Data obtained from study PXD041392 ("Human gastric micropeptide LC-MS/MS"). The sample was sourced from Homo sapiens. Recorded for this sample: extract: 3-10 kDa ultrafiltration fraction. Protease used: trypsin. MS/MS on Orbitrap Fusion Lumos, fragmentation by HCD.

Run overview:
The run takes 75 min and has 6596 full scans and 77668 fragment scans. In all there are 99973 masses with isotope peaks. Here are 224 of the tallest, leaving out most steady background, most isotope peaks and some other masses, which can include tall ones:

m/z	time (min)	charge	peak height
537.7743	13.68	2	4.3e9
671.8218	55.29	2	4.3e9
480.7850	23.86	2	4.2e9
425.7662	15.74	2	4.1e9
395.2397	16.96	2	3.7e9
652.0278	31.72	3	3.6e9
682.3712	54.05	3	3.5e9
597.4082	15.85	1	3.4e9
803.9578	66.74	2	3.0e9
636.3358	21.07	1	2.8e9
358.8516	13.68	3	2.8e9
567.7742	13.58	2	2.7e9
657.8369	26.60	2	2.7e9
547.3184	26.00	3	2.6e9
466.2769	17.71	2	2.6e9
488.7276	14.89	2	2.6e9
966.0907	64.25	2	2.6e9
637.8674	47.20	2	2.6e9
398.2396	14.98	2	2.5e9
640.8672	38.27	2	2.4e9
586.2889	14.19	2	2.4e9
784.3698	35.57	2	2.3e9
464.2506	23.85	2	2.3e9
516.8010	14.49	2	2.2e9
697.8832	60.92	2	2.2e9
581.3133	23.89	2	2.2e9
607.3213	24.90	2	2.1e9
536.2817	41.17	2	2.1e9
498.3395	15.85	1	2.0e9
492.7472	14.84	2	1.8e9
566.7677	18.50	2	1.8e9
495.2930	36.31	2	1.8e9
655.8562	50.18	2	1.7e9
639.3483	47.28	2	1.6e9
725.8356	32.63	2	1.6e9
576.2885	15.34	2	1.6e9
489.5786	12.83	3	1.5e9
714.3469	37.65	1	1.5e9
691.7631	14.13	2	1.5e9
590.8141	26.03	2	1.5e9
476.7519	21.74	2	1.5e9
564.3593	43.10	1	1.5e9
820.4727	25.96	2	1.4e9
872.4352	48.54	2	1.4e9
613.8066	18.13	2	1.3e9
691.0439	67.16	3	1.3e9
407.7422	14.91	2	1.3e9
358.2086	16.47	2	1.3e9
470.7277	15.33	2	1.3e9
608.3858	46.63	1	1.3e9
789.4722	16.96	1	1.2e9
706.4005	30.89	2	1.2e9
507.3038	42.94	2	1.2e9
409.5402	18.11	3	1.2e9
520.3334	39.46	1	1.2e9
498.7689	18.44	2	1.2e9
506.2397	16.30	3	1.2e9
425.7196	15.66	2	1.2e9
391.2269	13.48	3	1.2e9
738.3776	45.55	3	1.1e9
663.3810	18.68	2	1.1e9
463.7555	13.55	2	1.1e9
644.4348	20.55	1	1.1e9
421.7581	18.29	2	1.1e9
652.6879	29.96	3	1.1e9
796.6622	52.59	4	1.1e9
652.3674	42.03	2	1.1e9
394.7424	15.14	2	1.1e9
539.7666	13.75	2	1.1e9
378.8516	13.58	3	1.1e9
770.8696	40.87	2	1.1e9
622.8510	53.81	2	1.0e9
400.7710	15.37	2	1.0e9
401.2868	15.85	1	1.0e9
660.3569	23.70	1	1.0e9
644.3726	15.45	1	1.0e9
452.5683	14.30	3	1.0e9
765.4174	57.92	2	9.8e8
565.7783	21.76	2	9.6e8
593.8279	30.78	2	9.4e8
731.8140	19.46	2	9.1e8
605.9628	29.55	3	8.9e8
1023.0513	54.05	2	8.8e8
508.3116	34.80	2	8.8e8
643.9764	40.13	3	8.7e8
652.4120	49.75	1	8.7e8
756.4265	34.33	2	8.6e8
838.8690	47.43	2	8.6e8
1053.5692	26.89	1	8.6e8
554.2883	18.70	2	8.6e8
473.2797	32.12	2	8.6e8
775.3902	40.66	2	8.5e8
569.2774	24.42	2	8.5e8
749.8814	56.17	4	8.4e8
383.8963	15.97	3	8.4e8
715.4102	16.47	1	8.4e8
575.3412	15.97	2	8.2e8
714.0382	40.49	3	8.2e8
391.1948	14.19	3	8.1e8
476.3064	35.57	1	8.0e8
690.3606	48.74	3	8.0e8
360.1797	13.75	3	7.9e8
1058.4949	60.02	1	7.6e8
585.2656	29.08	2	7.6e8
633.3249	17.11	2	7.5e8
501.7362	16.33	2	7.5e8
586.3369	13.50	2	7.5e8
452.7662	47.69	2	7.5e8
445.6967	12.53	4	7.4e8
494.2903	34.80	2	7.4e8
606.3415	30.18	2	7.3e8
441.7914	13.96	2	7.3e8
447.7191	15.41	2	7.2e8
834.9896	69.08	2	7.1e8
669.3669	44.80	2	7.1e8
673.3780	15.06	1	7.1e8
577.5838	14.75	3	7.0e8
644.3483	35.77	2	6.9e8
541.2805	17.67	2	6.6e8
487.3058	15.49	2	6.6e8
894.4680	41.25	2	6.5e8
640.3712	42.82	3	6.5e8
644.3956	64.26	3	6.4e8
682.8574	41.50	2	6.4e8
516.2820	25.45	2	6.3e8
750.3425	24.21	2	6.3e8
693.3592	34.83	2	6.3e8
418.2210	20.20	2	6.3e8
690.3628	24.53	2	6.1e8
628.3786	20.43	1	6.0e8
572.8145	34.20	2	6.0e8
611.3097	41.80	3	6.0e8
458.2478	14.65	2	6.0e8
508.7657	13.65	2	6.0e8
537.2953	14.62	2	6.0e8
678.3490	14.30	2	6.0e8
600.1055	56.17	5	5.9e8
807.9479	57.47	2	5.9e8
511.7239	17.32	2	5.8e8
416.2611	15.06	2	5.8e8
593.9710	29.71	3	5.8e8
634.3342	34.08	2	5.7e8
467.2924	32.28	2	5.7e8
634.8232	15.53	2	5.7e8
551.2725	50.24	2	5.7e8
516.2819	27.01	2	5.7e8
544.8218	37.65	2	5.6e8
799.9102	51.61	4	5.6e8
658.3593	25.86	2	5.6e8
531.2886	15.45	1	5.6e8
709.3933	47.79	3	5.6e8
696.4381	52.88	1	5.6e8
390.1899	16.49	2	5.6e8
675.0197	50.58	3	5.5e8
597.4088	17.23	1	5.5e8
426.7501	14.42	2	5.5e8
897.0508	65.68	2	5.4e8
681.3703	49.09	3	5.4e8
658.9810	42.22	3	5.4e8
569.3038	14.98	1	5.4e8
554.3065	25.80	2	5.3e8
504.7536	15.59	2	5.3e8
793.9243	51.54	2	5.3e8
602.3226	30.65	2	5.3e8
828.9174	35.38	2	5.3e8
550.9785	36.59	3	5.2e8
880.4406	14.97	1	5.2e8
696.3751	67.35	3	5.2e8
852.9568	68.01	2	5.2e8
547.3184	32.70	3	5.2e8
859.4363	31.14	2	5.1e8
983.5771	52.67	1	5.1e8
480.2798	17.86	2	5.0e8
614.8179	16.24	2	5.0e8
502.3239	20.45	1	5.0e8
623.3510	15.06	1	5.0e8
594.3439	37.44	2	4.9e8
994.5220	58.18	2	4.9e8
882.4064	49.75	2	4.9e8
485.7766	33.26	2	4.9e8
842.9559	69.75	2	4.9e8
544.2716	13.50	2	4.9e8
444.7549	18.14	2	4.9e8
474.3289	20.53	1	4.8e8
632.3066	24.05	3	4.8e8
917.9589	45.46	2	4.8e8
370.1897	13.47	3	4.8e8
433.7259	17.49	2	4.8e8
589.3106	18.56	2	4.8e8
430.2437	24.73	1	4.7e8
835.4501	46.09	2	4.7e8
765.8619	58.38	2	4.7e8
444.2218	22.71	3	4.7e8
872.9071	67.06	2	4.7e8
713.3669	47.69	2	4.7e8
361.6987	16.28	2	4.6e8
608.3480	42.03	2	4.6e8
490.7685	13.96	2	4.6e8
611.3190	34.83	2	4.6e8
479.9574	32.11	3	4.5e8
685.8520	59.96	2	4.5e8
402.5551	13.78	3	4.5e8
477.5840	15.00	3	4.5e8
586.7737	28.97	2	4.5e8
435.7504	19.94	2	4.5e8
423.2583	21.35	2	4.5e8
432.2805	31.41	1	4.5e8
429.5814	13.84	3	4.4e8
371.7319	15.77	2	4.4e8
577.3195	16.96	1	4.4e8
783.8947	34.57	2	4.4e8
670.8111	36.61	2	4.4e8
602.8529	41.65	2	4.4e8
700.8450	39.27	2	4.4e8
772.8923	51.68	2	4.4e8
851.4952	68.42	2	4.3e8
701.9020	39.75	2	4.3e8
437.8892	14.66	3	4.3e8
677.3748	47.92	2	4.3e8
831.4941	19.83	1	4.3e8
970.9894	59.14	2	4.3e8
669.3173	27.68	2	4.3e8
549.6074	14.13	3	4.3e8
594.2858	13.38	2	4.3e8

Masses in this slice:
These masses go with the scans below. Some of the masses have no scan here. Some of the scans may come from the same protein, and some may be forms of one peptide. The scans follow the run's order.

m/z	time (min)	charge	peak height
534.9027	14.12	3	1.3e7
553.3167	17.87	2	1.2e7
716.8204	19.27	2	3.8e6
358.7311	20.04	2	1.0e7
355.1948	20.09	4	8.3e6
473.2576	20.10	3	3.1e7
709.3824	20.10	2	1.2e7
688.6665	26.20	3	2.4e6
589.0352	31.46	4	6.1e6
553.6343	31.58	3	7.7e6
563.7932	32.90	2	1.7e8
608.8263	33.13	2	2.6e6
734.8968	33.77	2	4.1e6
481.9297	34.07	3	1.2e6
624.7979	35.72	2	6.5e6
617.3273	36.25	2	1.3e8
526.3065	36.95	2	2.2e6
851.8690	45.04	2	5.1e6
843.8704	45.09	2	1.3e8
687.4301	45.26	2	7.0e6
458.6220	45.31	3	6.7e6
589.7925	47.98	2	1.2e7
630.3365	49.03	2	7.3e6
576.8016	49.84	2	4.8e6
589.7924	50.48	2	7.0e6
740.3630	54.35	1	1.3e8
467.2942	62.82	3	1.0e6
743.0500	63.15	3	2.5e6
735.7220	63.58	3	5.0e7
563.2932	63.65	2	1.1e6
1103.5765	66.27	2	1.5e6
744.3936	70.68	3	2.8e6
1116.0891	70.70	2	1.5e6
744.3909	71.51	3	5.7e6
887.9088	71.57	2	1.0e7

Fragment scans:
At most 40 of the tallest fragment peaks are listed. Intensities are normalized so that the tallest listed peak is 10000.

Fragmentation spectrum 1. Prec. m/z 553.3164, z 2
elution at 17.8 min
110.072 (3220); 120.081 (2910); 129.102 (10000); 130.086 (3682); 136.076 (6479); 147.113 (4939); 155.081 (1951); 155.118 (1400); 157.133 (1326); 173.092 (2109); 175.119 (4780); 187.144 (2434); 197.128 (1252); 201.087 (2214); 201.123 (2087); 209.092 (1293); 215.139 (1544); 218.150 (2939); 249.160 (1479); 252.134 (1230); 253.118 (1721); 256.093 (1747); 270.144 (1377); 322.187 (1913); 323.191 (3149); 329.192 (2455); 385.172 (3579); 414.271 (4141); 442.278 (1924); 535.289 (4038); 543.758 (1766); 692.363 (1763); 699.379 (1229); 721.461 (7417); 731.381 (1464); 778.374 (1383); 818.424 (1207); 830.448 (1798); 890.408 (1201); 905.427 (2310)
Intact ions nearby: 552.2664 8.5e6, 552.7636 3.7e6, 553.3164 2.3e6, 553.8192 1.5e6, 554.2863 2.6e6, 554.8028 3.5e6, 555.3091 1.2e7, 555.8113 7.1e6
First choice: [Delta:H(2)C(2)]-DKDPPIPVAK, probability 0.85
Peak annotations:
y1-H2O	129.102
y7	721.461
y1	147.113
y4	414.271
y1-NH3	130.086
b3	385.172
y2	218.150
y2-NH3	201.123
b6	692.363
b2-NH3	253.118
b2	270.144
b2-H2O	252.134

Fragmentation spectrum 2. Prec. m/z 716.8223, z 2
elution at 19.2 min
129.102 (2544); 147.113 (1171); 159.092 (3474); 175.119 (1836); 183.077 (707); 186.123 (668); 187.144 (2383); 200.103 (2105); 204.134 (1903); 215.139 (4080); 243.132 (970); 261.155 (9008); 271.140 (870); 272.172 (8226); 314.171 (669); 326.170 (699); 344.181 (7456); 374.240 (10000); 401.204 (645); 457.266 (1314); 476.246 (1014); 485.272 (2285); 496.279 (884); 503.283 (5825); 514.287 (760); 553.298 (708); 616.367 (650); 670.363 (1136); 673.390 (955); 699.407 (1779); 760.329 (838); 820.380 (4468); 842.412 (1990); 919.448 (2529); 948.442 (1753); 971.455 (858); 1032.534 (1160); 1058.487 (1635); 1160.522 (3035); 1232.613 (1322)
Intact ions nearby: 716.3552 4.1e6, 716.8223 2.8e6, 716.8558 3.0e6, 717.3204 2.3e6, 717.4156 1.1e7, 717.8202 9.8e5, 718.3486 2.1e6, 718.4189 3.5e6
First choice: GMWSEGN[Deamidated]GSHTIR, probability 0.75
Peak annotations:
Imm-W	159.092
y8	842.412
y1	175.119
y10	1058.487
y6	670.363
y9	971.455

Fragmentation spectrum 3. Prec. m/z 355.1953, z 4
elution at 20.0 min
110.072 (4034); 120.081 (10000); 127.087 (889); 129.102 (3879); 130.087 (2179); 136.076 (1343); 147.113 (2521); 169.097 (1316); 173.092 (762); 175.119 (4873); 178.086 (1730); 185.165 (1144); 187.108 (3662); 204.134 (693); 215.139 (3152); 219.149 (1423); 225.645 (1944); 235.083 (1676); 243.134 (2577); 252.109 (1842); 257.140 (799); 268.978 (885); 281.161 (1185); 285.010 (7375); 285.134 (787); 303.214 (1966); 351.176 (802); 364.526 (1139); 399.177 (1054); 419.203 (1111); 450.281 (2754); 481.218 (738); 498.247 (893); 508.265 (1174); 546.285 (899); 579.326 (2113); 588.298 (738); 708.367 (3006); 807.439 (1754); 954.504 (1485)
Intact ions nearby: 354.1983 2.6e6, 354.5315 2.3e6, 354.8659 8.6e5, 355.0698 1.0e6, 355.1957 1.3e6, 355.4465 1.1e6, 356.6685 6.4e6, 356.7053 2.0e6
First choice: LVNHFVEEFKR, probability 0.99
Peak annotations:
Imm-F	120.081
y1	175.119
Imm-H	110.072
y5	708.367
y3	450.281
y4	579.326
y2	303.214
y3^2	225.645
NH internal	252.109
y6	807.439
y7	954.504
y4-H2O^2	281.161
a2	185.165
y8^3	364.526
NHF internal	399.177
y8^2	546.285
VNHF internal	498.247
VNH internal	351.176
HF-CO internal	257.140
HF internal	285.134

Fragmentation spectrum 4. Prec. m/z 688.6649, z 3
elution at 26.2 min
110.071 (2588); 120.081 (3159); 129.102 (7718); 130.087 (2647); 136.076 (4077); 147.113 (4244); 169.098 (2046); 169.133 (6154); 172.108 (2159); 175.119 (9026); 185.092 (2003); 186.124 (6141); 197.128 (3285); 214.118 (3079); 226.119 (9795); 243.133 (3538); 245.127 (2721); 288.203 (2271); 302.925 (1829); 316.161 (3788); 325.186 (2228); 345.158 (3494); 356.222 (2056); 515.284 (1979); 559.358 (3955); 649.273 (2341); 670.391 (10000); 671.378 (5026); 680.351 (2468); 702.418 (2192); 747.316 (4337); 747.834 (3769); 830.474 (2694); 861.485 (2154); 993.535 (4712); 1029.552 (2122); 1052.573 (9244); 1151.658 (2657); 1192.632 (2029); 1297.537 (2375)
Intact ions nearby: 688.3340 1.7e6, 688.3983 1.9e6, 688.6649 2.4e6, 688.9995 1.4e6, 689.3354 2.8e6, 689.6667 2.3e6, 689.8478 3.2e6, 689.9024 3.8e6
First choice: NVMLLPVGSAD[Dehydrated]DGAHSQNEK, probability 0.10 or NVMLLPVGSADD[Dehydrated]GAHSQNEK, probability 0.10 or NVMLLPVGSADDGAHS[Dehydrated]QNEK, probability 0.05 or NVMLLPVGS[Dehydrated]ADDGAHSQNEK, probability 0.05
Peak annotations for the leading candidate:
y1-H2O	129.102
a2	186.124
y1	147.113
b3	345.158
b2	214.118
y1-NH3	130.087
Imm-H	110.071
y13	1297.537
y13^2	649.273

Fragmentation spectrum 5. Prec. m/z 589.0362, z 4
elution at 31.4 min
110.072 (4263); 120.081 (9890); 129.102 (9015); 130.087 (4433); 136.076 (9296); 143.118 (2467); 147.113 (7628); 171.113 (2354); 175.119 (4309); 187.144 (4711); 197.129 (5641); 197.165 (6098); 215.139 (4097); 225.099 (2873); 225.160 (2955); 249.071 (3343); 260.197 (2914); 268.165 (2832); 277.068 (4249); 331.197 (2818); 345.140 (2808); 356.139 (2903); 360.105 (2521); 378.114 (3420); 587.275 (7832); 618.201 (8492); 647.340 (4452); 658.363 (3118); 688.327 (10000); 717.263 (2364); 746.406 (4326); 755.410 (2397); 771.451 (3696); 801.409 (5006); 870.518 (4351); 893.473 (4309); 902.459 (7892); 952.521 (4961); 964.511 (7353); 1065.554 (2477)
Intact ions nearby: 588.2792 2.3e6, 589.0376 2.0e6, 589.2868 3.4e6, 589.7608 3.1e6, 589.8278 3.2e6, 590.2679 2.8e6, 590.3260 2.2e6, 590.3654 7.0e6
First choice: SHMM[Oxidation]DVQGSTQDSAIKDFVLK, probability 0.80 or SHM[Oxidation]MDVQGSTQDSAIKDFVLK, probability 0.05
Peak annotations for the leading candidate:
Imm-F	120.081
y1-H2O	129.102
b5	618.201
y1	147.113
y1-NH3	130.087
Imm-H	110.072
y2	260.197
b3	356.139
b2	225.099
TQD internal	345.140
b6	717.263

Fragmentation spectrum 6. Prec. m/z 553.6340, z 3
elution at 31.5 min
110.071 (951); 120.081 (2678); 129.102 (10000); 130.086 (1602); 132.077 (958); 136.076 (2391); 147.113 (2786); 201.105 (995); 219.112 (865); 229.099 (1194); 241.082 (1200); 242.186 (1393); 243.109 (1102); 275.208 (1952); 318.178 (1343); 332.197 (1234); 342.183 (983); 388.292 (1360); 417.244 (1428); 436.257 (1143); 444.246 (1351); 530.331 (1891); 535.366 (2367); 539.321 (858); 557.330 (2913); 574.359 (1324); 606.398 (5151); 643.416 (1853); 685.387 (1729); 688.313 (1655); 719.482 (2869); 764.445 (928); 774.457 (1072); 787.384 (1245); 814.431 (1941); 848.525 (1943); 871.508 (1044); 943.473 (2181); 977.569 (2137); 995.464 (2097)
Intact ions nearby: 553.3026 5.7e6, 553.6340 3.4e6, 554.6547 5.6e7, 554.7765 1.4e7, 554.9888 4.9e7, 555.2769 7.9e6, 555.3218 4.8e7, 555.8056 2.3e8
First choice: VKDTEDVPMILVGNK with an M+1 precursor, probability 0.90
Peak annotations:
y1-H2O	129.102
y1	147.113
y5	530.331
y6	643.416
b6	688.313
y1-NH3	130.086
y4	417.244
b4	444.246
y3	318.178
b7	787.384
y8^2	436.257
y7	774.457
y8	871.508
PMI internal	342.183

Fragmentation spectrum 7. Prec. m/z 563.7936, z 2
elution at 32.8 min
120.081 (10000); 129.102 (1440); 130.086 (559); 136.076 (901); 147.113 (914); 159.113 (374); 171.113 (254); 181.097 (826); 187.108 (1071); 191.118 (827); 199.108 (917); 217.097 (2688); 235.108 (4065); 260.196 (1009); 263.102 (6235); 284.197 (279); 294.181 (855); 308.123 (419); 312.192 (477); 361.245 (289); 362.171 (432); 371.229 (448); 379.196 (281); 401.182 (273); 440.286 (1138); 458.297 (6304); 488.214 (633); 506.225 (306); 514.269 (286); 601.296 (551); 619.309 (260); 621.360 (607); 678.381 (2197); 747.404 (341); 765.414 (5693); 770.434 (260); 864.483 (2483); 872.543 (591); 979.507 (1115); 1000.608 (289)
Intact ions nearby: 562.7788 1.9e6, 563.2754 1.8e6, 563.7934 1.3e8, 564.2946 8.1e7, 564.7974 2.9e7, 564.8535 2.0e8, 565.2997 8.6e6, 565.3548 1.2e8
First choice: FDVSGYPTIK, probability 0.50 or FDVSGYPTLK, probability 0.50
Peak annotations for the leading candidate:
Imm-F	120.081
y4	458.297
b2	263.102
y7	765.414
a2	235.108
y8	864.483
y6	678.381
y1-H2O	129.102
y4-H2O	440.286
y9	979.507
VS internal	187.108
y2	260.196
PT internal	199.108
y1	147.113
Imm-Y	136.076
PTI-H2O internal	294.181
PT-H2O internal	181.097
b5-H2O	488.214
y5	621.360
y1-NH3	130.086
PTI internal	312.192
b3	362.171
SGY internal	308.123
VS-CO internal	159.113
y7-H2O	747.404
b5	506.225
y3	361.245
PT-CO internal	171.113

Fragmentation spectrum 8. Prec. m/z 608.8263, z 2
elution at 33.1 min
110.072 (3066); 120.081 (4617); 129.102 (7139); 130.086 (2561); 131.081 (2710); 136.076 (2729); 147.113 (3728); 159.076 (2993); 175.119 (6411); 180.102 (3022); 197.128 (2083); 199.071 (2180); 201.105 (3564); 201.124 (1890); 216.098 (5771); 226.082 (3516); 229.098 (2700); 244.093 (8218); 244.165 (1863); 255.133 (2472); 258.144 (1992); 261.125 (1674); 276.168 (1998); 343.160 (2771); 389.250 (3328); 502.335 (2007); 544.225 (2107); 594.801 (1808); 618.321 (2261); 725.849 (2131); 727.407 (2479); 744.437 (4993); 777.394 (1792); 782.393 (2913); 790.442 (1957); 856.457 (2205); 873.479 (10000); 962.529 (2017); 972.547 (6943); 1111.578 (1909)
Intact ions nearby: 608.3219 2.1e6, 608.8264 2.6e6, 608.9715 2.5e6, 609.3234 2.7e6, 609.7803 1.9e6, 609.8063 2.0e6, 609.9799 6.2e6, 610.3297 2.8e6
First choice: unknown

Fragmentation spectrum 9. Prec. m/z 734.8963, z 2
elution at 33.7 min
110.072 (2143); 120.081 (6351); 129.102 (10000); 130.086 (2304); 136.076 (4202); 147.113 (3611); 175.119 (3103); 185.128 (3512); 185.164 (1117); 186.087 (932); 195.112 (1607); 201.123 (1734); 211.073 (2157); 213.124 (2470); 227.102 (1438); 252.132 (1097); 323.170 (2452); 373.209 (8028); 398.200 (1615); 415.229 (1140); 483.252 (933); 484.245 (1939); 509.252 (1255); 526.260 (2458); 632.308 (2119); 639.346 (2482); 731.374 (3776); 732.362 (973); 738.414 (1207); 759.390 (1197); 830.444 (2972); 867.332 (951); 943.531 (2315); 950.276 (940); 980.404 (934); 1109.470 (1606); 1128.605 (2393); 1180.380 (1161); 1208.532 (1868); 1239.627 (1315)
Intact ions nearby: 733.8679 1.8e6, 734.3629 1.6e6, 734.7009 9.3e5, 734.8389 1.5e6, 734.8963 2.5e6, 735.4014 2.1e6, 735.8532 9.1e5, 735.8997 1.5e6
First choice: [Delta:H(2)C(2)]-VSQGQLVVMQPEK, probability 0.90
Peak annotations:
y1-H2O	129.102
y3	373.209
y6	731.374
y1	147.113
a2	185.128
y7	830.444
b6	639.346
b2	213.124
b5	526.260
b3-H2O	323.170
y10	1128.605
y8	943.531
y1-NH3	130.086
y5	632.308
y4-NH3	484.245
b4	398.200
b2-H2O	195.112
PE internal	227.102
b7	738.414
y4-H2O	483.252
QG internal	186.087

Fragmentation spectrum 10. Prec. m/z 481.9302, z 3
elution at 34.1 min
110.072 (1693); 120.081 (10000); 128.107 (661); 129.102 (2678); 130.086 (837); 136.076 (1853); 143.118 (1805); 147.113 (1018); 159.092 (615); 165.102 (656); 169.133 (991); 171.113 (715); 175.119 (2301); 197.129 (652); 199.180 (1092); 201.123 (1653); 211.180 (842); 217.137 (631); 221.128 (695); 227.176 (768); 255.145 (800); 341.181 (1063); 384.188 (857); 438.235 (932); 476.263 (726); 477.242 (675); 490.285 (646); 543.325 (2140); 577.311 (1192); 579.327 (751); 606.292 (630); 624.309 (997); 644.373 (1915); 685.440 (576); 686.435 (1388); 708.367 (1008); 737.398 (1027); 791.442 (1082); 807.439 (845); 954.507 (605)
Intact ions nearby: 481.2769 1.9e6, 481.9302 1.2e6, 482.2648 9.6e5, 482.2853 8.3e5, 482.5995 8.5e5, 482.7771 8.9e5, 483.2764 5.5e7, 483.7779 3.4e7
Relative to scan 3, the neutral mass is about 26.02 Da heavier. Recurring here: that scan's y1, y4, y5, y6 and y7.
First choice: [Delta:H(2)C(2)]-LVNHFVEEFKR, probability 0.70
Peak annotations:
Imm-F	120.081
y1	175.119
Imm-H	110.072
y5	708.367
y6	807.439
a2	211.180
y4	579.327
y7	954.507

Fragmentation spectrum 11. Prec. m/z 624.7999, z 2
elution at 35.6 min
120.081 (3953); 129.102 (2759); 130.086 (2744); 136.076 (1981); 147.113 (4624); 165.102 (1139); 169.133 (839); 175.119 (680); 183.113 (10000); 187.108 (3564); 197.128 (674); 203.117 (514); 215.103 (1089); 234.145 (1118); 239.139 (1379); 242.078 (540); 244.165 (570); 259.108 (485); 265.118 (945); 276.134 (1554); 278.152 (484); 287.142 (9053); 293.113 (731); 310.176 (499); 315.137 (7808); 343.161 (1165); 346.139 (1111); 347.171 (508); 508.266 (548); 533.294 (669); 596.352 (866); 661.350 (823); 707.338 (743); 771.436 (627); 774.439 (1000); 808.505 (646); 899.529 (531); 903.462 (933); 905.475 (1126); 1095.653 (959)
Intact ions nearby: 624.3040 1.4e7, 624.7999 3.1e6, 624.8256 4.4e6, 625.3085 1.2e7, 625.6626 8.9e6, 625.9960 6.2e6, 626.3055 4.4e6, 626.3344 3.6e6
First choice: [Delta:H(2)C(2)]-FGDPVVQSDMK, probability 0.35
Peak annotations:
y1	147.113
Imm-F	120.081
y1-H2O	129.102
y1-NH3	130.086
b3	346.139
y8	903.462
y6	707.338
a2	203.117
y2	278.152

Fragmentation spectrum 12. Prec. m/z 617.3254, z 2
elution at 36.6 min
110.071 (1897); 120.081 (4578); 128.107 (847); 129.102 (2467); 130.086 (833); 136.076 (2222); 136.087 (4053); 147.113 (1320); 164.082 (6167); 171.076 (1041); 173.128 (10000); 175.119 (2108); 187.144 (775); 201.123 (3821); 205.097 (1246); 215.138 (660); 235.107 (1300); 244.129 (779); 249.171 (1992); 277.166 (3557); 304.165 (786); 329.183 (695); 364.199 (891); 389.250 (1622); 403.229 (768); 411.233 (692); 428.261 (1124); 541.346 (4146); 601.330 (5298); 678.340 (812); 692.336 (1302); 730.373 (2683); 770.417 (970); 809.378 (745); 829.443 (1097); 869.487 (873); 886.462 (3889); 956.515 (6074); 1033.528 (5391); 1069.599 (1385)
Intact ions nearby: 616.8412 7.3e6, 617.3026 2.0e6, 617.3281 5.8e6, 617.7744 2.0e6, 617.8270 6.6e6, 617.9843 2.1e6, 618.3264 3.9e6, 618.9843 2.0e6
First choice: TVFGVEPDLTR, probability 0.99
Peak annotations:
a2	173.128
y9	1033.528
y5	601.330
Imm-F	120.081
y8	886.462
b2	201.123
b7	730.373
y1	175.119
y3	389.250
FG internal	205.097
y7	829.443
VFG internal	304.165
LT-CO internal	187.144
LT internal	215.138

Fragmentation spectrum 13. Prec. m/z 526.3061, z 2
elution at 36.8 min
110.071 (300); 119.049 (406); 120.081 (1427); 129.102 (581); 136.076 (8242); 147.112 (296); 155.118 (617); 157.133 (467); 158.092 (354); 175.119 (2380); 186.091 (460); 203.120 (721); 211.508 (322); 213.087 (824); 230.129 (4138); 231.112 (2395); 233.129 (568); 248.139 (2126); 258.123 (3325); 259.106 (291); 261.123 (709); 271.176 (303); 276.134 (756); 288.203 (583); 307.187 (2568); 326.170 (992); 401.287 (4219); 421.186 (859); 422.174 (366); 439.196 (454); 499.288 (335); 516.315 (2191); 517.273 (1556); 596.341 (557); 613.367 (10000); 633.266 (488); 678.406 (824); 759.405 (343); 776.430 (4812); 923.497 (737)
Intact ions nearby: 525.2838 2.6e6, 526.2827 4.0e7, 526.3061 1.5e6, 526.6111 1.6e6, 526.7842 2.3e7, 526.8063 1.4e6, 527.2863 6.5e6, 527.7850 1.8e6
First choice: KTTFGDLLR with an M+1 precursor, probability 0.35 or [Delta:H(2)C(2)]-YALPLVGHR, probability 0.15
Peak annotations for the leading candidate:
y3	401.287
y1	175.119
y4	516.315
b5-H2O	517.273
Imm-F	120.081
y2	288.203
y1-NH3	158.092
y4-NH3	499.288
y2-NH3	271.176

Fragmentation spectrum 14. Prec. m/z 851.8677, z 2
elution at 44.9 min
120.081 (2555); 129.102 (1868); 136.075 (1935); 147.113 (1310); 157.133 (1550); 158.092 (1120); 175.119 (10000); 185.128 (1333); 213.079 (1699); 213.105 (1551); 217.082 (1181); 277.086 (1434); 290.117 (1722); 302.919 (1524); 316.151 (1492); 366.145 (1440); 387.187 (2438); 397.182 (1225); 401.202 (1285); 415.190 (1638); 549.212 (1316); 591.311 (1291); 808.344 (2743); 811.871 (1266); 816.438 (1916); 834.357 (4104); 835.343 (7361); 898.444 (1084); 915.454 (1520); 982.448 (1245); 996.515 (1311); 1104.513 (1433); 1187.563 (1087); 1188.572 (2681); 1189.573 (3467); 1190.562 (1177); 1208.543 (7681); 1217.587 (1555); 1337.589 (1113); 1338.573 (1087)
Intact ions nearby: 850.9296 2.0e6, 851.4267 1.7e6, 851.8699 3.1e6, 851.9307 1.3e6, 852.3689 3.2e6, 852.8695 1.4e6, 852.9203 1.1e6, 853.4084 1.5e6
First choice: FAM[Oxidation]EPEEFDSDTLR, probability 0.90
Peak annotations:
y1	175.119
y10	1208.543
Imm-F	120.081
b3	366.145
y5	591.311
y8	982.448
y1-NH3	158.092
y11	1337.589

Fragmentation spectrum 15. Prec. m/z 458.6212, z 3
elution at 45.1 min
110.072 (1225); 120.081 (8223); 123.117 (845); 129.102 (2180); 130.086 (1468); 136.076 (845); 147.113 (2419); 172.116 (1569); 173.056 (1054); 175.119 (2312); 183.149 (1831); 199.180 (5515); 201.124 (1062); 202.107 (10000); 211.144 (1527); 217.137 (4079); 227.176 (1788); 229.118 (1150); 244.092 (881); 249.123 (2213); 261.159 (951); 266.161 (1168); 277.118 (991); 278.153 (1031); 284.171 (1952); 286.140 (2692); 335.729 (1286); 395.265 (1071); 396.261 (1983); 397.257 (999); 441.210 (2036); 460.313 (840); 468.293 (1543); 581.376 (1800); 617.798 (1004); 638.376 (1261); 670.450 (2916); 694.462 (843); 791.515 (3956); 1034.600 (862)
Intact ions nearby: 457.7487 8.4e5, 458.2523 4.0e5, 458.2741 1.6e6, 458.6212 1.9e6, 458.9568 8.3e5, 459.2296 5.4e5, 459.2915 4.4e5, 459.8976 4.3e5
First choice: LLLDGAPLIAIHK, probability 0.99
Peak annotations:
a2	199.180
y7	791.515
LDG internal	286.140
y1	147.113
y1-H2O	129.102
y7^2	396.261
y2	284.171
y5	581.376
b2	227.176
y4	468.293
y1-NH3	130.086
Imm-H	110.072
y2-H2O	266.161
APLI internal	395.265
y3	397.257
DGA internal	244.092
y10	1034.600
y6	694.462

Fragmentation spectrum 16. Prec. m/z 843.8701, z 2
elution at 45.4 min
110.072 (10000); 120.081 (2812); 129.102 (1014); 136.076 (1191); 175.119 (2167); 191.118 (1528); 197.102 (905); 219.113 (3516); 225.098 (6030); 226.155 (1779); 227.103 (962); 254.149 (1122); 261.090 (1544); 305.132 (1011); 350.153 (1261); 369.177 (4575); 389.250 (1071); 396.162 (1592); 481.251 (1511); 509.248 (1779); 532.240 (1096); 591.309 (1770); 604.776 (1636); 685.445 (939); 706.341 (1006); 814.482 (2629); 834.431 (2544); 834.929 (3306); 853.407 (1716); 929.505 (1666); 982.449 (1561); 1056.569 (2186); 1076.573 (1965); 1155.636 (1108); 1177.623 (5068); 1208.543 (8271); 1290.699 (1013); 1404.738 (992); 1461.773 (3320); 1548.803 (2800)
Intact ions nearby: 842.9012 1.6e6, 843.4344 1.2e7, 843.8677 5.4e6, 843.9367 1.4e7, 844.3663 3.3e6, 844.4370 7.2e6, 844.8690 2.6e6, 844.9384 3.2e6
Against scan 14, the neutral mass is about 16.00 Da lighter. Recurring here: scan 14's y1, y5, y8 and y10. Shifted by that mass: that scan's b3 to 350.153.
First choice: FAMEPEEFDSDTLR, probability 0.99
Peak annotations:
y10	1208.543
b2	219.113
Imm-F	120.081
y1	175.119
y5	591.309
y7	853.407
y10^2	604.776
y8	982.449
a2	191.118
b3	350.153
y3	389.250
y6	706.341

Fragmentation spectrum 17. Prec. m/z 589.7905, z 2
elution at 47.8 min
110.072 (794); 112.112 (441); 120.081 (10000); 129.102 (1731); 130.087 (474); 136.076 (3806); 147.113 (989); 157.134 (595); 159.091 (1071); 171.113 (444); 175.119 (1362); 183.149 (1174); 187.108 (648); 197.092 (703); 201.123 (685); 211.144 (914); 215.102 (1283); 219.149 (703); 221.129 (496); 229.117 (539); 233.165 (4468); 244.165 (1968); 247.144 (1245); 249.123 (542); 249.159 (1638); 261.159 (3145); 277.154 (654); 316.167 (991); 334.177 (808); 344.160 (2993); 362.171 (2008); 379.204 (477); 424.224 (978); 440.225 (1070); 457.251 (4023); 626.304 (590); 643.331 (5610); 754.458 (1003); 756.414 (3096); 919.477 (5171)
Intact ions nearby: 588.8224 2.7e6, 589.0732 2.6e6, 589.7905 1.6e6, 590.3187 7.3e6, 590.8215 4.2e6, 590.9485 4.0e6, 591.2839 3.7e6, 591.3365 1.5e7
First choice: none found

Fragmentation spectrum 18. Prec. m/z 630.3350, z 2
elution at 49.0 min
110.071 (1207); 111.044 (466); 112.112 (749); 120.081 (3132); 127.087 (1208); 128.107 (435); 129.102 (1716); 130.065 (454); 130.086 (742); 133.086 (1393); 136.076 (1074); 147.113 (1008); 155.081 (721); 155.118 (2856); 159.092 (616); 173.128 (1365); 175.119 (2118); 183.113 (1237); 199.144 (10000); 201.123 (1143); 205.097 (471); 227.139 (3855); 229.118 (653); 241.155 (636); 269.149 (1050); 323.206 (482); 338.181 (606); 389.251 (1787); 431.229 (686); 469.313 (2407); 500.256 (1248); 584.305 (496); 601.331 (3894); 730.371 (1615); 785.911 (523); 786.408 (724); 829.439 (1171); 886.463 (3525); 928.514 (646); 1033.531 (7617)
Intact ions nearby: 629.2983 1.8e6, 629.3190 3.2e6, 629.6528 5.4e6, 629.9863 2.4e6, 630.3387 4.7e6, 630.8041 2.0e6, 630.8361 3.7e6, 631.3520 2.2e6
Compared with scan 12, this peptide measures about 26.02 Da heavier. Recurring here: scan 12's y1, y3, y5, y7, y8 and y9. Moved by the same mass: scan 12's b2 to 227.139.
First choice: [Delta:H(2)C(2)]-TVFGVEPDLTR, probability 0.80
Peak annotations:
a2	199.144
y9	1033.531
y5	601.331
b2	227.139
y8	886.463
Imm-F	120.081
y1	175.119
y3	389.251
y6	730.371
y7	829.439
VE-CO internal	201.123
b4	431.229
VE internal	229.118
y5-NH3	584.305
FG internal	205.097

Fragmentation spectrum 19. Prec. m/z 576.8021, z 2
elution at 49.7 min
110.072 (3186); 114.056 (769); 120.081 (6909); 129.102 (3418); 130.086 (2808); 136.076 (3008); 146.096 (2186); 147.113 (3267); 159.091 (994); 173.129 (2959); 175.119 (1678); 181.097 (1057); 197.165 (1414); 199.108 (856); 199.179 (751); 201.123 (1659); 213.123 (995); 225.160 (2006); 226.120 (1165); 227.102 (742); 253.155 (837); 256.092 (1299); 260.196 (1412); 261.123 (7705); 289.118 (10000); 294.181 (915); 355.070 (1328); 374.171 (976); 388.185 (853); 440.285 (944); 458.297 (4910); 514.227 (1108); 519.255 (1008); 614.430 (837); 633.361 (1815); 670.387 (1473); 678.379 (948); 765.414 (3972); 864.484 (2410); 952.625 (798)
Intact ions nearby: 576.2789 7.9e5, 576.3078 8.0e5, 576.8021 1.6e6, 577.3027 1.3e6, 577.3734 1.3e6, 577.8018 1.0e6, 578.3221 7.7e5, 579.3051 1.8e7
First choice: [Delta:H(2)C(2)]-FDVSGYPTIK, probability 0.45 or [Delta:H(2)C(2)]-FDVSGYPTLK, probability 0.45
Peak annotations for the leading candidate:
b2	289.118
a2	261.123
Imm-F	120.081
y4	458.297
y7	765.414
y1-H2O	129.102
y1	147.113
Imm-Y	136.076
y1-NH3	130.086
y8	864.484
a1	146.096
y2	260.196
b5-H2O	514.227
PT-H2O internal	181.097
y6	678.379
y4-H2O	440.285
PT internal	199.108
b3	388.185

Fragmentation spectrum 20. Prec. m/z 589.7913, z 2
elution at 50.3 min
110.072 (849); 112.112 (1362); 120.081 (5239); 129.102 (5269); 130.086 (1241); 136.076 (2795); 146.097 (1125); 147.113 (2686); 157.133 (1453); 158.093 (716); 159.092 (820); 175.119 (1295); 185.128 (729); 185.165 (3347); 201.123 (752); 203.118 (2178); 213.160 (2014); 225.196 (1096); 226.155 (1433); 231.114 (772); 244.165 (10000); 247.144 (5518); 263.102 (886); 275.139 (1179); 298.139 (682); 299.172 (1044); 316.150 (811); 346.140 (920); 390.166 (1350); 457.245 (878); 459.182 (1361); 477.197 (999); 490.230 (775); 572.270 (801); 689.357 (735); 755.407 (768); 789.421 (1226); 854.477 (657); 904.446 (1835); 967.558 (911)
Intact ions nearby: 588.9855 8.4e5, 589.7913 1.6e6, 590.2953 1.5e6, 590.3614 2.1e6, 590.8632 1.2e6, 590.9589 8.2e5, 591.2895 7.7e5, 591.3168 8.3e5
First choice: [Delta:H(2)C(2)]-TFDSIVMDPK, probability 0.90
Peak annotations:
y2	244.165
a2	247.144
y1-H2O	129.102
Imm-F	120.081
IV-CO internal	185.165
y1	147.113
IV internal	213.160
y8	904.446
y2-H2O	226.155
b4-H2O	459.182
b3	390.166
y1-NH3	130.086
y7	789.421
b2	275.139
b4	477.197
VMD internal	346.140
FD internal	263.102
DSI internal	316.150
b5-H2O	572.270
y4	490.230
VM internal	231.114
SI internal	201.123
b6	689.357
DSI-H2O internal	298.139

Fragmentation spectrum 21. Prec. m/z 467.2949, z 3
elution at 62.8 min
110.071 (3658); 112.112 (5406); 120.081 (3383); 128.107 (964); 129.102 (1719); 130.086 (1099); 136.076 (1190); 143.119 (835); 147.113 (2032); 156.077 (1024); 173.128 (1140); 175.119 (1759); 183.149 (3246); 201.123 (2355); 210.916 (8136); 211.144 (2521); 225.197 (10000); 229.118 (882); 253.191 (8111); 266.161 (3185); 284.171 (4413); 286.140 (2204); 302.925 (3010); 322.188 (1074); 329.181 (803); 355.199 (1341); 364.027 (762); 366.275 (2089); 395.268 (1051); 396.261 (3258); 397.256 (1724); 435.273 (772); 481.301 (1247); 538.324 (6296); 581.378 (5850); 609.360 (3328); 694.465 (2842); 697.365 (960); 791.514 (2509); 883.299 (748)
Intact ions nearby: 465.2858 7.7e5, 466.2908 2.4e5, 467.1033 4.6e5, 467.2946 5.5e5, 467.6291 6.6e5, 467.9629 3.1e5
Compared with scan 15, this peptide measures about 26.02 Da heavier. The peaks in common include that scan's y1, y2, y3, y5, y6, y7 and y7^2. Shifted by that mass: that scan's b2 to 253.191.
First choice: [Delta:H(2)C(2)]-LLLDGAPLIAIHK, probability 0.90
Peak annotations:
a2	225.197
b2	253.191
b5	538.324
y5	581.378
a1	112.112
y2	284.171
Imm-H	110.071
b6	609.360
y7^2	396.261
PL-CO internal	183.149
y2-H2O	266.161
y6	694.465
PL internal	211.144
y7	791.514
LD-CO internal	201.123
LDG internal	286.140
b3	366.275
y1	147.113
y3	397.256
y1-H2O	129.102
b4	481.301
y1-NH3	130.086
AIH internal	322.188
APLI internal	395.268
LD internal	229.118
IAIH internal	435.273

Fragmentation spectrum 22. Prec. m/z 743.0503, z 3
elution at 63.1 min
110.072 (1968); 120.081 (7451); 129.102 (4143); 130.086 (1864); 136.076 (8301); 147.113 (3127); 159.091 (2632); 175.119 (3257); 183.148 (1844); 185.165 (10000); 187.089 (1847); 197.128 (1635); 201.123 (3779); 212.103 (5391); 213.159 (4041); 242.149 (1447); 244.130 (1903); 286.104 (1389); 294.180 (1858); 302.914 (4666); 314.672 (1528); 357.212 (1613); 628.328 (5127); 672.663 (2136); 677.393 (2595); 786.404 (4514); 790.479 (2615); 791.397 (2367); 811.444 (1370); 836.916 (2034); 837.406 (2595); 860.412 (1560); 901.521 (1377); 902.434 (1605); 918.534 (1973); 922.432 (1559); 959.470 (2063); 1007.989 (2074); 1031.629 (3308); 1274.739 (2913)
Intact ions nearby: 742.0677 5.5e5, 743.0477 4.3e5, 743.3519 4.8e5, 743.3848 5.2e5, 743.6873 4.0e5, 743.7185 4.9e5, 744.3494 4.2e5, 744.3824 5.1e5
First choice: LVPNMTPEVVGEQVTSYLTK, carrying a sodium ion in place of a proton (+21.982 Da) at an undetermined site, probability 0.40
Peak annotations:
a2	185.165
Imm-Y	136.076
y14^2	786.404
y1-H2O	129.102
b2	213.159
y1	147.113
y18^2	1007.989
y17^2	959.470
y15^2	836.916
y1-NH3	130.086
y16^2	902.434
y7	811.444

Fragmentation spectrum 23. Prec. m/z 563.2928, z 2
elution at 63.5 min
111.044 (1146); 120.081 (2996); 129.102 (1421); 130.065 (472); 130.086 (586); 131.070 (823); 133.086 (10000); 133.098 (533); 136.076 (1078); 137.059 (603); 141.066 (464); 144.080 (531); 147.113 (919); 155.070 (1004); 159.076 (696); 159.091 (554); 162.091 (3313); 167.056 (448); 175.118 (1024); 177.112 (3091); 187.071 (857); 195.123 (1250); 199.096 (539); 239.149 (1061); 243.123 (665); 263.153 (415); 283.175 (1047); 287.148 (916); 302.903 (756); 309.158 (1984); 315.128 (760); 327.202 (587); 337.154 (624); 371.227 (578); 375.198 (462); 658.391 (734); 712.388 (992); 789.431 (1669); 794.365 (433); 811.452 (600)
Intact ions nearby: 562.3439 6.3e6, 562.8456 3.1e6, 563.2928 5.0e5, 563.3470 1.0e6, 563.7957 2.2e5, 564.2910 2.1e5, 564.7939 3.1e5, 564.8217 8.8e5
First choice: GEQVTSYLTK, probability 0.80
Peak annotations:
y1-H2O	129.102
Imm-Y	136.076
y6	712.388
y1	147.113
b2	187.071
b3	315.128
a2	159.076
y7	811.452
y1-NH3	130.086

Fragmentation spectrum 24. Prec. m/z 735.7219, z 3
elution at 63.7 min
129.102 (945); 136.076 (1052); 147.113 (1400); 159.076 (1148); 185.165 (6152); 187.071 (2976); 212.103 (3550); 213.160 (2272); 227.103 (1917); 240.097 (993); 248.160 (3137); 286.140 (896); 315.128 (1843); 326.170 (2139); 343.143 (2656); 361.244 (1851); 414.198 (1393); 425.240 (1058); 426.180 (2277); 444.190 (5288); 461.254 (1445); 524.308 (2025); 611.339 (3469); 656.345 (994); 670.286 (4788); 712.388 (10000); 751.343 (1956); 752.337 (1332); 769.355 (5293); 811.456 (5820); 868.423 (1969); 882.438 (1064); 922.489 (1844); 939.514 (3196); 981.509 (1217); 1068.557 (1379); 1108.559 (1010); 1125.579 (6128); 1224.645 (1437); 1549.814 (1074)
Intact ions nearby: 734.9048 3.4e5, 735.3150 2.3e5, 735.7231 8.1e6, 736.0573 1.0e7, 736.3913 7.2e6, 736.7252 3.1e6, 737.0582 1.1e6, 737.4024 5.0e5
First choice: LVPNMTPEVVGEQVTSYLTK, probability 0.99
Peak annotations:
y6	712.388
a2	185.165
y10	1125.579
y7	811.456
PNMT internal	444.190
PNMTPE internal	670.286
PN internal	212.103
y5	611.339
y8	939.514
y2	248.160
GE internal	187.071
PNM internal	343.143
b2	213.160
PEV internal	326.170
y4	524.308
PE internal	227.103
y3	361.244
y8-NH3	922.489
GEQ internal	315.128
y8-H2O^2	461.254
y11	1224.645
y1	147.113
VGEQ internal	414.198
y9	1068.557
b9	981.509
GE-CO internal	159.076
y14	1549.814
b8	882.438
PEVV internal	425.240
Imm-Y	136.076
y10-NH3	1108.559
b6	656.345
y1-H2O	129.102
VGE internal	286.140

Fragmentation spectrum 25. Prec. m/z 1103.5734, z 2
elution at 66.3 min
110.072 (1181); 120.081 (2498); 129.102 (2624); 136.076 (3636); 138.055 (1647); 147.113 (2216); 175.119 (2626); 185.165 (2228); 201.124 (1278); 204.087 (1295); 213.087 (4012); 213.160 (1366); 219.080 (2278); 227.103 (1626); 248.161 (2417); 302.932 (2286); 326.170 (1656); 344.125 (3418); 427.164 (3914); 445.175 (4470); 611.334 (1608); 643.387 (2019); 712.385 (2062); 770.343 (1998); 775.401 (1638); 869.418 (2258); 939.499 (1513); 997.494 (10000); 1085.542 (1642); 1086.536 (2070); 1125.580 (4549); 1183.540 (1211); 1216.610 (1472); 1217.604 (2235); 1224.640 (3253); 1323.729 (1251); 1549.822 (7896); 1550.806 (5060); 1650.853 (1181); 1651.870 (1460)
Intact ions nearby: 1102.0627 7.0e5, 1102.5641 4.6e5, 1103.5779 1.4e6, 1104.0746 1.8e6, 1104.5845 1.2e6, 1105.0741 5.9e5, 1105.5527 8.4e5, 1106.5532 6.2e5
Against scan 24, the neutral mass is about 0.99 Da heavier. The peaks in common include scan 24's y1, y2, y5, y6, y8, y10, y11 and y14.
First choice: LVPN[Deamidated]MTPEVVGEQVTSYLTK, probability 0.95
Peak annotations:
y18^2	997.494
y14	1549.822
y10	1125.580
PN[Deamidated]MT internal	445.175
PN[Deamidated] internal	213.087
Imm-Y	136.076
PN[Deamidated]M internal	344.125
y11	1224.640
y1-H2O	129.102
y2	248.161
a2	185.165
y1	147.113
y6	712.385
PEV internal	326.170
y14^2	775.401
PE internal	227.103
y5	611.334
y8	939.499
y15 iso1	1651.870
b2	213.160
VT internal	201.124
y12	1323.729
y15	1650.853

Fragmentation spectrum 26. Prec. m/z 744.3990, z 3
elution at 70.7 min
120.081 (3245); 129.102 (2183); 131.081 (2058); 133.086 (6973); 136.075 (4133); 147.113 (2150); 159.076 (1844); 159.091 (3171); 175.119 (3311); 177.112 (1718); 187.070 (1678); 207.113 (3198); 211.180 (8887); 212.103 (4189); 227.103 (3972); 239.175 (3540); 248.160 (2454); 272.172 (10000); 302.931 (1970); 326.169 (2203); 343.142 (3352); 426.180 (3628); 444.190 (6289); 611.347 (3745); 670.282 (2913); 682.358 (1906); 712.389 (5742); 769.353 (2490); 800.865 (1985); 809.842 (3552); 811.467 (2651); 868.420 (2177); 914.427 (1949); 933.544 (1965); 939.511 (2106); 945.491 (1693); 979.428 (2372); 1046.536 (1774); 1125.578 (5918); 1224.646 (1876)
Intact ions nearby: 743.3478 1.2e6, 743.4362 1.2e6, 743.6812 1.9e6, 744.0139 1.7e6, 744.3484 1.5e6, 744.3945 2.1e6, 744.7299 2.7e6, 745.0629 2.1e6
Relative to scan 24, the neutral mass is about 26.03 Da heavier. The peaks in common include scan 24's y1, y2, y6, y8, y10 and y11.
First choice: [Delta:H(2)C(2)]-LVPNMTPEVVGEQVTSYLTK, probability 0.85
Peak annotations:
a2	211.180
PNMT internal	444.190
y10	1125.578
y6	712.389
Imm-Y	136.075
b2	239.175
PNM internal	343.142
PNMTPE internal	670.282
y2	248.160
PEV internal	326.169
y1-H2O	129.102
y1	147.113
y8	939.511
b6	682.358
y11	1224.646
y19^2	1046.536

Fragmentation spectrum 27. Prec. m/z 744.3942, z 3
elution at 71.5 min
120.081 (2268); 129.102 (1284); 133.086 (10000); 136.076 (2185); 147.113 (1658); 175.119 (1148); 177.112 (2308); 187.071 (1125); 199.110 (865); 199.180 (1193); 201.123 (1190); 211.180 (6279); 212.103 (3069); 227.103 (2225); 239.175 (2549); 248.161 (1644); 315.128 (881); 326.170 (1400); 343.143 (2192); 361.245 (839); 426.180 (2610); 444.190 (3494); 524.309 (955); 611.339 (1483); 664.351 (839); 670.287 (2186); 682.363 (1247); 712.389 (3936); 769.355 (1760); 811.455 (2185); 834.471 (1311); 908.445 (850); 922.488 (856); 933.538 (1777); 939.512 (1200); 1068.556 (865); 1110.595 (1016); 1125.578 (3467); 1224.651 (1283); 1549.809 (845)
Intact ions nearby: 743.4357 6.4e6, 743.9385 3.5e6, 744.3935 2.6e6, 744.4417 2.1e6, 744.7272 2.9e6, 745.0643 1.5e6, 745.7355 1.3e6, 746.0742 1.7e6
Same precursor as scan 26. Recurring here: that scan's b2, b6, y1, y2, y6, y8, y10 and y11.
First choice: [Delta:H(2)C(2)]-LVPNMTPEVVGEQVTSYLTK, probability 0.85
Peak annotations:
a2	211.180
y6	712.389
PNMT internal	444.190
y10	1125.578
PN internal	212.103
b2	239.175
PE internal	227.103
PNM internal	343.143
PNMTPE internal	670.287
Imm-Y	136.076
y7	811.455
y1	147.113
y2	248.161
y5	611.339
PEV internal	326.170
y1-H2O	129.102
y11	1224.651
b6	682.363
y8	939.512
VT internal	201.123
GE internal	187.071
y4	524.309
GEQ internal	315.128
y9	1068.556
y8-NH3	922.488
b8	908.445
y14	1549.809
y3	361.245
b6-H2O	664.351

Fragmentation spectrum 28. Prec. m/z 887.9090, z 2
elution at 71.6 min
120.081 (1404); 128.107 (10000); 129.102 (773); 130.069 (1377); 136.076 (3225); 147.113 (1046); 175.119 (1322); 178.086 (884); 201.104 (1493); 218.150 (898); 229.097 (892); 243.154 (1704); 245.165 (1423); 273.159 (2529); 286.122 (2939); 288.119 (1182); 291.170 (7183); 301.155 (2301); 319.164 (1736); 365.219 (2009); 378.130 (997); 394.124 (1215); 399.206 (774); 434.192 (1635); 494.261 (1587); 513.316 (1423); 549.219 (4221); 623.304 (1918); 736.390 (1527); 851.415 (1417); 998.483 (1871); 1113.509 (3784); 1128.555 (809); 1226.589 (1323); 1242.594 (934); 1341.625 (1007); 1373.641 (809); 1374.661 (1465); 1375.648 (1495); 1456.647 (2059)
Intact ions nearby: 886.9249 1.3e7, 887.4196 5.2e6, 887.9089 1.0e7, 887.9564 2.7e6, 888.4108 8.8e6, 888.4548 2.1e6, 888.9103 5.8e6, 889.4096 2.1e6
First choice: [Acetyl]-LYDDIDFDIEEFAK, probability 0.85
Peak annotations:
a1	128.107
a2	291.170
b4	549.219
y9	1113.509
Imm-Y	136.076
b2-H2O	301.155
y12	1456.647
y3	365.219
y5	623.304
y8	998.483
b2	319.164
b3	434.192
y4	494.261
y6	736.390
y7	851.415
Imm-F	120.081
y10	1226.589
YDD internal	394.124
y1	147.113
y11	1341.625
DFD internal	378.130
y2	218.150
y1-H2O	129.102

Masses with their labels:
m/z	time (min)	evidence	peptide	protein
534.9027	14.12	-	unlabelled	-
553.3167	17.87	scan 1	[Delta:H(2)C(2)]-DKDPPIPVAK	PDIA4
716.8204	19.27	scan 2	GMWSEGN[Deamidated]GSHTIR (uncertain)	SND1, if the peptide is right
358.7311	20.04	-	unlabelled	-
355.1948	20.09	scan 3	LVNHFVEEFKR	HSPA1A
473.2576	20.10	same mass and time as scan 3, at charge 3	LVNHFVEEFKR	HSPA1A
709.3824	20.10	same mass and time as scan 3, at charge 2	LVNHFVEEFKR	HSPA1A
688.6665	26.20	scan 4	NVMLLPVGSAD[Dehydrated]DGAHSQNEK (only a guess)	CNDP2, if the peptide is right
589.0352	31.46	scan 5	SHMM[Oxidation]DVQGSTQDSAIKDFVLK (site uncertain)	PDIA4
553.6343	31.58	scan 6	VKDTEDVPMILVGNK with an M+1 precursor	-
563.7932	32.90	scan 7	FDVSGYPTIK (I or L uncertain)	PDIA4
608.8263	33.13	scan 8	unlabelled	-
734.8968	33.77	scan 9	[Delta:H(2)C(2)]-VSQGQLVVMQPEK	PDIA4
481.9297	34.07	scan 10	[Delta:H(2)C(2)]-LVNHFVEEFKR (uncertain)	HSPA1A, if the peptide is right
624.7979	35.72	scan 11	[Delta:H(2)C(2)]-FGDPVVQSDMK (only a guess)	HSPA1A, if the peptide is right
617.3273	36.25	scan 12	TVFGVEPDLTR	CNDP2
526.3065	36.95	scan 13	KTTFGDLLR with an M+1 precursor (only a guess)	-
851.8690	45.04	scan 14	FAM[Oxidation]EPEEFDSDTLR	PDIA4
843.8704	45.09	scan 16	FAMEPEEFDSDTLR	PDIA4
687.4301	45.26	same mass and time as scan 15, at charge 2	LLLDGAPLIAIHK	HDHD2
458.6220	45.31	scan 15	LLLDGAPLIAIHK	HDHD2
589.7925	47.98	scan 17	unlabelled	-
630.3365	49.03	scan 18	[Delta:H(2)C(2)]-TVFGVEPDLTR (uncertain)	CNDP2, if the peptide is right
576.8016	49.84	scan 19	[Delta:H(2)C(2)]-FDVSGYPTIK (I or L uncertain)	PDIA4
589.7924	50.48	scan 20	[Delta:H(2)C(2)]-TFDSIVMDPK	PDIA4
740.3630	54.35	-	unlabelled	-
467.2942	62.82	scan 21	[Delta:H(2)C(2)]-LLLDGAPLIAIHK	HDHD2
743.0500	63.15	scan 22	LVPNMTPEVVGEQVTSYLTK, carrying a sodium ion in place of a proton (+21.982 Da) at an undetermined site (only a guess)	CNDP2, if the peptide is right
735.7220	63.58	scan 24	LVPNMTPEVVGEQVTSYLTK	CNDP2
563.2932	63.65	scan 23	GEQVTSYLTK (uncertain)	CNDP2, if the peptide is right
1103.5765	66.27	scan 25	LVPN[Deamidated]MTPEVVGEQVTSYLTK	CNDP2
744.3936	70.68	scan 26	[Delta:H(2)C(2)]-LVPNMTPEVVGEQVTSYLTK	CNDP2
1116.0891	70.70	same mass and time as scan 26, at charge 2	[Delta:H(2)C(2)]-LVPNMTPEVVGEQVTSYLTK	CNDP2
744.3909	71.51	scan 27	[Delta:H(2)C(2)]-LVPNMTPEVVGEQVTSYLTK	CNDP2
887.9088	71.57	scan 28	[Acetyl]-LYDDIDFDIEEFAK	CNDP2

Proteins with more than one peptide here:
- Scans 1, 5, 7, 9, 14, 16, 19 and 20: 6 peptides of Protein disulfide-isomerase A4 (PDIA4, P13667). These scans cover residues 110-119, 132-141, 350-362, 371-391, 486-499 and 534-543 of its 645 residues.
- Scans 12, 24, 25, 26, 27 and 28: 3 peptides of Cytosolic non-specific dipeptidase (CNDP2, Q96KP4). These scans cover residues 276-289, 344-363 and 403-413 of its 475 residues. Scans 4, 18, 22 and 23 may belong here too.